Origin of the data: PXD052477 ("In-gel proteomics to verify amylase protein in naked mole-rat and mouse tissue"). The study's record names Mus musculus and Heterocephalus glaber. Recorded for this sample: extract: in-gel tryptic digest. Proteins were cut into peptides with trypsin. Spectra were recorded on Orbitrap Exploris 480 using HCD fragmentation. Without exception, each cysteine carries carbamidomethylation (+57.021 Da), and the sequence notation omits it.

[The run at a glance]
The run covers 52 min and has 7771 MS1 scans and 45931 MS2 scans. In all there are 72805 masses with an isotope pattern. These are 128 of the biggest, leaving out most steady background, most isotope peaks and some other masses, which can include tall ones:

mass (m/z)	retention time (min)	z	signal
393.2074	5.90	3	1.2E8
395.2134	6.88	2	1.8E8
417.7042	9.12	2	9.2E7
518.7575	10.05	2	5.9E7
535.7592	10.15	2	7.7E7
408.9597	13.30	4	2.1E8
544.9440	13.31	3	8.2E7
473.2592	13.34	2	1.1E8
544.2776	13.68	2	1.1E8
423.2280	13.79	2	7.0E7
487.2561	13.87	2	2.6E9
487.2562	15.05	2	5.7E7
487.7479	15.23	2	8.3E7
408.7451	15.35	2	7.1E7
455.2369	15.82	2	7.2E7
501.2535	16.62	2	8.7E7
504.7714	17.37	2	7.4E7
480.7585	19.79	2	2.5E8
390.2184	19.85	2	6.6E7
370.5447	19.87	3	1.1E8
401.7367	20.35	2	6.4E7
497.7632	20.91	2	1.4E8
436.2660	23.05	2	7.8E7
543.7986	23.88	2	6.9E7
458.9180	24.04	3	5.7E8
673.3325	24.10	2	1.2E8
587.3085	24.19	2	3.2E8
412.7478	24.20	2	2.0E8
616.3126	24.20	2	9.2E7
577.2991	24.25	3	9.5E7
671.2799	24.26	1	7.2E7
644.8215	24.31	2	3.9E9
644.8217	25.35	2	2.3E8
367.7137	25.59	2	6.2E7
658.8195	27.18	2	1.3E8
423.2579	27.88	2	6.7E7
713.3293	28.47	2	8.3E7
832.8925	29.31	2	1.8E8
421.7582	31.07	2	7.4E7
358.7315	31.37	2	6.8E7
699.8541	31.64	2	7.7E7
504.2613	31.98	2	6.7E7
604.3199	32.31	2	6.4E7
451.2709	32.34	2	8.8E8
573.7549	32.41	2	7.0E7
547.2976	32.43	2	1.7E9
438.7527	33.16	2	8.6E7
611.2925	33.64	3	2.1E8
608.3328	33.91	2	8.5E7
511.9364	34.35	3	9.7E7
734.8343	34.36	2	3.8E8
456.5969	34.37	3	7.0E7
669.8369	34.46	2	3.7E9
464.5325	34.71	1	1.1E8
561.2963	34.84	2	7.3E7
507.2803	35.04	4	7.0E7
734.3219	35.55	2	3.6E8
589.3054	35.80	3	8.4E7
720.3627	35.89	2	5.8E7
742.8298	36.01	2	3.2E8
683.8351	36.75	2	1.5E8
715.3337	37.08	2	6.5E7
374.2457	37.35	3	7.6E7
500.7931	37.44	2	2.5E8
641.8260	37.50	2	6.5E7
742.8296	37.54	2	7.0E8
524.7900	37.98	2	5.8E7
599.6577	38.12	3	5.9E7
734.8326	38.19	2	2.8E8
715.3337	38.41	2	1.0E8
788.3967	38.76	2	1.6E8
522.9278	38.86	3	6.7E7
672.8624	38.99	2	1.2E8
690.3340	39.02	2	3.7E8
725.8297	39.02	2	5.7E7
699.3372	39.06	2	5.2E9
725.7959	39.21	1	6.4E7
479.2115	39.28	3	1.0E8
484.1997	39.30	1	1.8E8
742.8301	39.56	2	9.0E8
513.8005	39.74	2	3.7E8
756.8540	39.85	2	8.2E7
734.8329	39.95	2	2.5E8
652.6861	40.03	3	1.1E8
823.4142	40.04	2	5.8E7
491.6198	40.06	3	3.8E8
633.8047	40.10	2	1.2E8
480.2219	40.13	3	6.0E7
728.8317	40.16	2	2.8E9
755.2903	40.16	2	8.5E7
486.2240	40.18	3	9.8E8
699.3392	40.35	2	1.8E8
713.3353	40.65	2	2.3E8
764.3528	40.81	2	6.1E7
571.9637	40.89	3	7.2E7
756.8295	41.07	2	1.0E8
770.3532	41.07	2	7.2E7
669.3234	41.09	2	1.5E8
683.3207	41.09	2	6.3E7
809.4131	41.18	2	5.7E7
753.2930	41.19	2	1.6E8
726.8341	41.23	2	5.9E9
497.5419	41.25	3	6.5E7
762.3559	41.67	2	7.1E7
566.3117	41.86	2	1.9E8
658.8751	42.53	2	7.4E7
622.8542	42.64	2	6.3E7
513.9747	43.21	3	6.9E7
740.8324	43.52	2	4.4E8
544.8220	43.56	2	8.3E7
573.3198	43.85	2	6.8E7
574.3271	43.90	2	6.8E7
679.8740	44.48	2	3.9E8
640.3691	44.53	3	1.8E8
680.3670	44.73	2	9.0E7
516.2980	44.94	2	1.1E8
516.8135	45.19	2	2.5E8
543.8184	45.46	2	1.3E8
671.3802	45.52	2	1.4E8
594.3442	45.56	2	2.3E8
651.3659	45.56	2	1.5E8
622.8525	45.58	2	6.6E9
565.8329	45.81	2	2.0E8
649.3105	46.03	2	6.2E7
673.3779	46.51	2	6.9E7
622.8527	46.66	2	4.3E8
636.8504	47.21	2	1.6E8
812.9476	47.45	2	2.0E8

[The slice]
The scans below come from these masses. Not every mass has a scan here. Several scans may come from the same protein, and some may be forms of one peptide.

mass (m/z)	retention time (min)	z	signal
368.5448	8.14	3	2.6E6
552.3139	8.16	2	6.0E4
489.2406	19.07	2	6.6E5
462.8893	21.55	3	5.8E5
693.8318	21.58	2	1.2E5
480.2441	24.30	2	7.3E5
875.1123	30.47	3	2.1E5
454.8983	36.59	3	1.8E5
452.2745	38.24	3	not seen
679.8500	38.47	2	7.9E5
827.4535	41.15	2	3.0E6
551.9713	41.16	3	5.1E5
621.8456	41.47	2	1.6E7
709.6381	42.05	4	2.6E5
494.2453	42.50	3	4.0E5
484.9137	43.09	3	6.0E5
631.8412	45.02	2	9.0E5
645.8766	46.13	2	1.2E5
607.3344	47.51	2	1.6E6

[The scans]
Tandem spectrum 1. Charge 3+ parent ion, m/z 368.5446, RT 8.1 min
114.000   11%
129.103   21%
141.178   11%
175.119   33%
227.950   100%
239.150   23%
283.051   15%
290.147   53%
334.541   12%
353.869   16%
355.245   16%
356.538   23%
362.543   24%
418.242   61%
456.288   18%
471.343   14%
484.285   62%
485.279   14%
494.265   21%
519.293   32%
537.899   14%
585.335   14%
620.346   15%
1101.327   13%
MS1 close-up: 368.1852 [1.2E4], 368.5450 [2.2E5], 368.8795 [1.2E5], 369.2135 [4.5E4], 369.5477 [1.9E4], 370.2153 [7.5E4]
Peak labels: 175.119 is y1+ +R | 290.147 is y2+ +D | 418.242 is y3+ +K | 519.293 is y4+ +T | 355.245 is b3+ +VRV | 484.285 is b4+ +E | 585.335 is b5+ +T | 494.265 is y8-NH3++ | 239.150 is b2-NH3+ | 362.543 is parent-H2O+++
Top hit: VRVETTKDR
Match probability: 0.99

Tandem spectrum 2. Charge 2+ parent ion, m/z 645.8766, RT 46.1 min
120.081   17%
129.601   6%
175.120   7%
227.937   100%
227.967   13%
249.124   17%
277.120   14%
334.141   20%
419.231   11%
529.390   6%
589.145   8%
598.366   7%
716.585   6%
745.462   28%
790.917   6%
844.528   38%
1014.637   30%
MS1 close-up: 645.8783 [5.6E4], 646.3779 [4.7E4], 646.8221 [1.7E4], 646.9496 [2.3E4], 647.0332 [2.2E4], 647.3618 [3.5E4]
Peak labels: 175.120 is y1+ +R | 529.390 is y4+ +LIK | 745.462 is y6+ +TD | 844.528 is y7+ +V | 1014.637 is y9+ +GI | 277.120 is b2+ +FE | 334.141 is b3+ +G | 249.124 is a2+ | 120.081 is imm F
Top hit: FEGIVTDLIKR
Match probability: 0.99

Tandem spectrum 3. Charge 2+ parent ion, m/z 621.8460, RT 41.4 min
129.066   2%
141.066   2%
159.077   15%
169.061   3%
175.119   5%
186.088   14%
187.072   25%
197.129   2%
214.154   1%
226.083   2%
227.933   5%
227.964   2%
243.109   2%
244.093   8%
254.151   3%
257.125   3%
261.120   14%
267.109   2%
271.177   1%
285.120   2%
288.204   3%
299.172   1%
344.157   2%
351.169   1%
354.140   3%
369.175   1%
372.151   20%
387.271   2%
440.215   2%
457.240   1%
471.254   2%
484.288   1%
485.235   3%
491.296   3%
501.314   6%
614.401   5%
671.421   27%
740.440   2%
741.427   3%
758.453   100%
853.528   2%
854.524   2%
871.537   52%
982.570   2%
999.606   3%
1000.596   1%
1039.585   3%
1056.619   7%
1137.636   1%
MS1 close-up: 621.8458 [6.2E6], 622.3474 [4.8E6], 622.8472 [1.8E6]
Peak labels: 175.119 is y1+ +R | 288.204 is y2+ +L | 387.271 is y3+ +V | 501.314 is y4+ +N | 614.401 is y5+ +L | 671.421 is y6+ +G | 758.453 is y7+ +S | 871.537 is y8+ +I | 999.606 is y9+ +Q | 1056.619 is y10+ +G | 187.072 is b2+ +DA | 244.093 is b3+ +G | 372.151 is b4+ +Q | 485.235 is b5+ +I | 271.177 is y2-NH3+ | 484.288 is y4-NH3+ | 740.440 is y7-H2O+ | 741.427 is y7-NH3+ | 853.528 is y8-H2O+ | 982.570 is y9-NH3+ | 491.296 is y9-H2O++ | 1039.585 is y10-NH3+ | 169.061 is b2-H2O+ | 226.083 is b3-H2O+ | 354.140 is b4-H2O+ | 159.077 is a2+ | 344.157 is a4+ | 457.240 is a5+ | 129.066 is int. AG | 186.088 is int. GQ | 257.125 is int. AGQ | 299.172 is int. GQI | 854.524 is y8-H2O+ M+1
Top hit: DAGQISGLNVLR
Match probability: 0.99

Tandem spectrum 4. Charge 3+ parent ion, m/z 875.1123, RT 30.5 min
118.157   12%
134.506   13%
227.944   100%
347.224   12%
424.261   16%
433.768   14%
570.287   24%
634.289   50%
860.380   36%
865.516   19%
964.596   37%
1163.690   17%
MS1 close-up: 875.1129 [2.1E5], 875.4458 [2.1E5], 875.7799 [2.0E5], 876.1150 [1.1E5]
Peak labels: 634.289 is y5+ | 860.380 is y7+ +PE | 347.224 is b6++ | 865.516 is b8+ +TA | 964.596 is b9+ +V | 1163.690 is b11+ +AQ | 570.287 is y5-CH4SO+ | 424.261 is b8-H2O++
Top hit: VLRPQVTAVAQQSQGEAPEPQDM[Oxidation]K
Match probability: 0.90

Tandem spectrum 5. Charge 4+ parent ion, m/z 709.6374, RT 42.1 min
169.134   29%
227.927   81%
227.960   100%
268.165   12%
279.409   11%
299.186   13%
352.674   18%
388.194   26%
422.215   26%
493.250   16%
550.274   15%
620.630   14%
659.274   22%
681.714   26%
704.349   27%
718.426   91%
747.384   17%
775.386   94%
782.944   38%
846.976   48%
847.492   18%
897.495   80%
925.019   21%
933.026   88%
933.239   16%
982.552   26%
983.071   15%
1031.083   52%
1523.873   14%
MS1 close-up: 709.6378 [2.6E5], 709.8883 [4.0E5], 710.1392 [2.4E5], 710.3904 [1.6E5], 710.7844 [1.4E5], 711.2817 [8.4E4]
Peak labels: 718.426 is y12++ | 782.944 is y13++ +E | 846.976 is y14++ +Q | 897.495 is y15++ +T | 933.026 is y16++ +A | 982.552 is y17++ +V | 1031.083 is y18++ +P | 422.215 is b4+ | 493.250 is b5+ +A | 550.274 is b6+ +G | 704.349 is b8+ +PG | 352.674 is b8++ | 775.386 is b9+ +A | 388.194 is b9++ | 268.165 is int. APV
Top hit: AHNVAGPGAPVATQEPVTVQEILQRPR
Match probability: 0.90

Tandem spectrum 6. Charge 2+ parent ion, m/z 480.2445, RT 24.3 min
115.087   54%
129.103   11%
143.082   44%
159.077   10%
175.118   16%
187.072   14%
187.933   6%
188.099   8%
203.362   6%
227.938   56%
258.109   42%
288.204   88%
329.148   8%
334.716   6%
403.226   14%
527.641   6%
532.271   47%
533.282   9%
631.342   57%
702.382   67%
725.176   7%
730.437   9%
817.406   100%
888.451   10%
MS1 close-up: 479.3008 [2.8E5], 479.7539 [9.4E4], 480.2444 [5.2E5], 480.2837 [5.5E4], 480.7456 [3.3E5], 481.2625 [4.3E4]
Peak labels: 175.118 is y1+ +R | 288.204 is y2+ +L | 403.226 is y3+ +D | 532.271 is y4+ +E | 631.342 is y5+ +V | 702.382 is y6+ +A | 817.406 is y7+ +D | 888.451 is y8+ +A | 143.082 is b2+ +AA | 258.109 is b3+ +D | 329.148 is b4+ +A | 115.087 is a2+ | 159.077 is int. AD-CO | 187.072 is int. AD
Top hit: AADAVEDLR
Match probability: 0.99

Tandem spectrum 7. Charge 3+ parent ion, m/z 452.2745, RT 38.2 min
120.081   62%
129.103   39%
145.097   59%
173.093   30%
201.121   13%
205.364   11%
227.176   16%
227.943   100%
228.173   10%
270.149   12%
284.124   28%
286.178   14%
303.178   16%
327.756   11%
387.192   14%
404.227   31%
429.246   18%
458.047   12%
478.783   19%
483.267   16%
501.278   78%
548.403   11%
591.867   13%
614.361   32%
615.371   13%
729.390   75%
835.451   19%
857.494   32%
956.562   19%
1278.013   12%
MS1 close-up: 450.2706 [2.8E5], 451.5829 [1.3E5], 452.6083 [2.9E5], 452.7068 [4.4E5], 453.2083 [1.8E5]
Peak labels: 303.178 is y3+ +GAR | 404.227 is y4+ +T | 501.278 is y5+ +P | 614.361 is y6+ +L | 729.390 is y7+ +D | 857.494 is y8+ +K | 429.246 is y8++ | 956.562 is y9+ +V | 478.783 is y9++ | 591.867 is y11++ +LL | 173.093 is b2+ +TA | 286.178 is b3+ +L | 387.192 is y4-NH3+ | 483.267 is y5-H2O+ | 145.097 is a2+ | 227.176 is int. LL | 228.173 is int. VK
Top hit: TALLVKDLPTGAR
Match probability: 0.99

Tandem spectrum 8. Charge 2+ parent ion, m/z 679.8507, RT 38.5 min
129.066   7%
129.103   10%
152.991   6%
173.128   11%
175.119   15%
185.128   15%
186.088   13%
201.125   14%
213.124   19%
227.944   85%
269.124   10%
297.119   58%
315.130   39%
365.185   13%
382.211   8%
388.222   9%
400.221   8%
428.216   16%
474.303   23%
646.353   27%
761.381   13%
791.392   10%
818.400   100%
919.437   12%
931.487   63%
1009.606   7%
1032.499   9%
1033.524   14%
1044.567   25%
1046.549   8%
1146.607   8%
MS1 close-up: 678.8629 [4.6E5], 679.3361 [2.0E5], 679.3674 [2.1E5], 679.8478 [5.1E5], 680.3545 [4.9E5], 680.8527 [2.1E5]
Peak labels: 175.119 is y1+ +R | 474.303 is y4+ +VSI | 646.353 is y6+ +GD | 761.381 is y7+ +D | 818.400 is y8+ +G | 931.487 is y9+ +L | 1044.567 is y10+ +L | 315.130 is b3+ +EGQ | 428.216 is b4+ +L | 297.119 is b3-H2O+ | 400.221 is a4+ | 173.128 is int. SI-CO | 186.088 is int. GQ | 201.125 is int. SI
Top hit: EGQLLGDGDVSIR
Match probability: 0.99

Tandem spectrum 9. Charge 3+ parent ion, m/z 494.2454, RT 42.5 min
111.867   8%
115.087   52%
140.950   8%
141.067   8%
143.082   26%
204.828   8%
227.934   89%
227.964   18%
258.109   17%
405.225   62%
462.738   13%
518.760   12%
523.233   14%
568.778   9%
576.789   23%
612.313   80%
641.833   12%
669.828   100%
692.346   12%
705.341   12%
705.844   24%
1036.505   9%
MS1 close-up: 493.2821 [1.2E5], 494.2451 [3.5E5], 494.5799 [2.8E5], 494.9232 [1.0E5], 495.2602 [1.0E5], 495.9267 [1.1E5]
Peak labels: 405.225 is y5++ | 462.738 is y6++ +D | 576.789 is y8++ +VE | 612.313 is y9++ +A | 669.828 is y10++ +D | 705.341 is y11++ +A | 143.082 is b2+ +AA | 258.109 is b3+ +D | 523.233 is y3-NH3+ | 115.087 is a2+
Top hit: AADAVEDLRW[Dioxidation]FR
Match probability: 0.85

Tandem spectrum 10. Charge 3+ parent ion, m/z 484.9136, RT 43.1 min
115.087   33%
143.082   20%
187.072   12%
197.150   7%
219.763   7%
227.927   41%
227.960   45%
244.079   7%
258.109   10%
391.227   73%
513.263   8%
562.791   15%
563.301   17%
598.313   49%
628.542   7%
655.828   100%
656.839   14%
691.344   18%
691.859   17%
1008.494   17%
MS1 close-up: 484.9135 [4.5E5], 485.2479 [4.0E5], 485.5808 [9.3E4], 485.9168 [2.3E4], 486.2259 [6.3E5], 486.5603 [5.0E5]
Against scan 9, this peptide measures about 28.00 Da lighter. Recurring here: that scan's b2+ and b3+. Shifted by that mass, divided by the ion's charge: scan 9's y5++ to 391.227, y8++ to 562.791, y9++ to 598.313, y10++ to 655.828, y11++ to 691.344.
Peak labels: 391.227 is y5++ | 513.263 is y7++ +ED | 562.791 is y8++ +V | 598.313 is y9++ +A | 655.828 is y10++ +D | 691.344 is y11++ +A | 143.082 is b2+ +AA | 258.109 is b3+ +D | 1008.494 is y7-NH3+ | 115.087 is a2+ | 187.072 is int. AD
Top hit: AADAVEDLRW[Trp->Kynurenin]FR
Match probability: 0.85

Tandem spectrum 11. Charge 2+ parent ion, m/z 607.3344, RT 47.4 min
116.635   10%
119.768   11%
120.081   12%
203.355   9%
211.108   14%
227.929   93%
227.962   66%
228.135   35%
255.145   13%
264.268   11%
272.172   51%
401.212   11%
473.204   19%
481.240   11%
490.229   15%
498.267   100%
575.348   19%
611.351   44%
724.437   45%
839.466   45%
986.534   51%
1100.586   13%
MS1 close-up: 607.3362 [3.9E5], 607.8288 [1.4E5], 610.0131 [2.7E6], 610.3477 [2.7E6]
Peak labels: 272.172 is y2+ +PR | 401.212 is y3+ +E | 498.267 is y4+ +P | 611.351 is y5+ +L | 724.437 is y6+ +L | 839.466 is y7+ +D | 986.534 is y8+ +F | 1100.586 is y9+ +N | 228.135 is b2+ +LN | 490.229 is b4+ +FD | 255.145 is y2-NH3+ | 481.240 is y4-NH3+ | 211.108 is b2-NH3+ | 473.204 is b4-NH3+ | 120.081 is imm F
Top hit: LNFDLLPEPR
Match probability: 0.99

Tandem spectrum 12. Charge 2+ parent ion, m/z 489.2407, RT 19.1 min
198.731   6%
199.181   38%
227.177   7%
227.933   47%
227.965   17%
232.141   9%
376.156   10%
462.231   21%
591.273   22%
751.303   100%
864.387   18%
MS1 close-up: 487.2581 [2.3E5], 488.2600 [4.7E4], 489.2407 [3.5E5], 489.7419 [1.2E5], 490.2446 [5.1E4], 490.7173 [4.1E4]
Peak labels: 232.141 is y2+ +GR | 462.231 is y4+ +TE | 591.273 is y5+ +E | 751.303 is y6+ +C | 376.156 is y6++ | 864.387 is y7+ +L | 227.177 is b2+ +LL | 199.181 is a2+
Top hit: LLCETEGR
Match probability: 0.99

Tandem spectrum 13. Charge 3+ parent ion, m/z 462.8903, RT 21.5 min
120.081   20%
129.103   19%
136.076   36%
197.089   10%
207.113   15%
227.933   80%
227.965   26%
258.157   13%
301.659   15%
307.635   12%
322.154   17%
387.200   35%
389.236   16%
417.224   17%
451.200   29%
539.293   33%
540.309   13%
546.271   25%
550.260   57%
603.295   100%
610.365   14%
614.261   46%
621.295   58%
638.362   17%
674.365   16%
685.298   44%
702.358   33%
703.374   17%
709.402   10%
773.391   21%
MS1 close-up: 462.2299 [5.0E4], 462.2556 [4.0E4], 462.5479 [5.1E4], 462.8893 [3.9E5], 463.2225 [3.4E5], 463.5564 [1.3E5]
Peak labels: 322.154 is y2+ +M[Oxidation]R | 451.200 is y3+ +E | 614.261 is y4+ +Y | 307.635 is y4++ | 685.298 is y5+ +A | 417.224 is b3+ +RM[Oxidation]I | 546.271 is b4+ +E | 603.295 is b5+ +G | 702.358 is b6+ +V | 773.391 is b7+ +A | 387.200 is b7++ | 258.157 is y2-CH4SO+ | 550.260 is y4-CH4SO+ | 621.295 is y5-CH4SO+ | 539.293 is b5-CH4SO+ | 638.362 is b6-CH4SO+ | 709.402 is b7-CH4SO+ | 389.236 is a3+ | 674.365 is a6+ | 136.076 is imm Y
Top hit: RM[Oxidation]IEGVAYEM[Oxidation]R
Match probability: 0.99

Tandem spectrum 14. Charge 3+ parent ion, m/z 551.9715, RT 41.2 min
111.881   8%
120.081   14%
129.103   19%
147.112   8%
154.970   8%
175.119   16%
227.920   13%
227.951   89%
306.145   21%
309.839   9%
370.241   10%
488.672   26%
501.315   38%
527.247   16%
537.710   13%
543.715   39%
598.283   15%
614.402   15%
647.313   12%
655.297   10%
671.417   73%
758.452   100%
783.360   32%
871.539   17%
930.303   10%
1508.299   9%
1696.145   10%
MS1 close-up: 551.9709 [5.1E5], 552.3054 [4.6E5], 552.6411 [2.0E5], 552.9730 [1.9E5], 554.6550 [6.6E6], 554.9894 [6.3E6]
Compared with scan 3, the neutral mass is about 411.22 Da heavier. Recurring here: scan 3's y1+, y4+, y5+, y6+, y7+ and y8+. Moved by the same mass: scan 3's b2+ to 598.283 (b6+ here), b3+ to 655.297 (b7+ here), b4+ to 783.360 (b8+ here).
Peak labels: 175.119 is y1+ +R | 501.315 is y4+ +NVL | 614.402 is y5+ +L | 671.417 is y6+ +G | 758.452 is y7+ +S | 871.539 is y8+ +I | 527.247 is b5+ | 598.283 is b6+ +A | 655.297 is b7+ +G | 783.360 is b8+ +Q | 370.241 is y3-NH3+
Top hit: [Gln->pyro-Glu]-QATKDAGQISGLNVLR
Match probability: 0.99

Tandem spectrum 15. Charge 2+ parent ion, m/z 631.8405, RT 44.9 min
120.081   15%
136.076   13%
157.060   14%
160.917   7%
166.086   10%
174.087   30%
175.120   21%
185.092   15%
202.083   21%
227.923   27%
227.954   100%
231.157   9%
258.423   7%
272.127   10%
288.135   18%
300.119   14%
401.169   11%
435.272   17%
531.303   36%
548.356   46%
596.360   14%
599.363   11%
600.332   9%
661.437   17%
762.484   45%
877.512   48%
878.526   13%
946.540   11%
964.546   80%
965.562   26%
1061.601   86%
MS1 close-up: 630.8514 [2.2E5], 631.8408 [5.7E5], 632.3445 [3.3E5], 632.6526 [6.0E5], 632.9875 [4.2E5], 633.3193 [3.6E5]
Peak labels: 175.120 is y1+ +R | 435.272 is y3+ +FI | 548.356 is y4+ +L | 661.437 is y5+ +I | 762.484 is y6+ +T | 877.512 is y7+ +D | 964.546 is y8+ +S | 1061.601 is y9+ +P | 531.303 is y9++ | 202.083 is b2+ +NS | 946.540 is y8-H2O+ | 174.087 is a2+ | 185.092 is int. SP | 300.119 is int. PSD | 401.169 is int. PSDT | 120.081 is imm F
Top hit: NSPSDTILFIR
Match probability: 0.99

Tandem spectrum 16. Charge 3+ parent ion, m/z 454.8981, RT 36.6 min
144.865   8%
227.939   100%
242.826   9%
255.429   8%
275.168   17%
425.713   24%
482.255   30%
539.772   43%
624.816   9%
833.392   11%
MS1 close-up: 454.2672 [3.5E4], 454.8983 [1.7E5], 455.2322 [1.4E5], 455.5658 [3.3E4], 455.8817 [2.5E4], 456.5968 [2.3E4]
Peak labels: 275.168 is y4++ | 425.713 is y7++ +GED | 482.255 is y8++ +L | 539.772 is y9++ +D | 624.816 is y11++ +GL | 833.392 is y7-NH3+
Top hit: NGLDLGEDARFR
Match probability: 0.90

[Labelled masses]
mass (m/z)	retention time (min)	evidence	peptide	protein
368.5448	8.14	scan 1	VRVETTKDR	Mybpc3
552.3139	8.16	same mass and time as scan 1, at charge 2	VRVETTKDR	Mybpc3
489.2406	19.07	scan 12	LLCETEGR	Mybpc3
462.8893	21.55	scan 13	RM[Oxidation]IEGVAYEM[Oxidation]R	Mybpc3
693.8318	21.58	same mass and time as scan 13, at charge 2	RM[Oxidation]IEGVAYEM[Oxidation]R	Mybpc3
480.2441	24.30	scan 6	AADAVEDLR	Pacsin2
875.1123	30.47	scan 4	VLRPQVTAVAQQSQGEAPEPQDM[Oxidation]K	Dync1h1
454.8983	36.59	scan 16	NGLDLGEDARFR	Mybpc3
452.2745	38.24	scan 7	TALLVKDLPTGAR	Mybpc3
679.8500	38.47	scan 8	EGQLLGDGDVSIR	Mybpc3
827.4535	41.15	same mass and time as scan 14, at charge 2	[Gln->pyro-Glu]-QATKDAGQISGLNVLR	Hspa9
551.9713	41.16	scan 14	[Gln->pyro-Glu]-QATKDAGQISGLNVLR	Hspa9
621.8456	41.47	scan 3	DAGQISGLNVLR	Hspa9
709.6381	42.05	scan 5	AHNVAGPGAPVATQEPVTVQEILQRPR	Mybpc3
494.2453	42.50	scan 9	AADAVEDLRW[Dioxidation]FR	Pacsin2
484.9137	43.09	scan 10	AADAVEDLRW[Trp->Kynurenin]FR	Pacsin2
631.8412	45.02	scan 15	NSPSDTILFIR	Mybpc3
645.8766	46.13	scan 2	FEGIVTDLIKR	Hspa9
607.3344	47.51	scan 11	LNFDLLPEPR	Mybpc3

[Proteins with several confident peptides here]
- Scans 1, 5, 7, 8, 11, 12, 13, 15 and 16: 9 peptides of Myosin-binding protein C, cardiac-type (Mybpc3, A0AAX6QX15, Heterocephalus glaber). These scans cover residues 718-734, 822-831, 836-846, 928-940, 947-973, 1011-1034 and 1218-1229 of its 1275 residues.
- Scans 2, 3 and 14: 3 peptides of Stress-70 protein, mitochondrial (Hspa9, P38647, Mus musculus). These scans cover residues 203-218 and 351-361 of its 679 residues.
- Scans 6, 9 and 10: 2 peptides of Protein kinase C and casein kinase substrate in neurons protein 2 (Pacsin2, Q9WVE8, Mus musculus). These scans cover residues 276-287 of its 486 residues.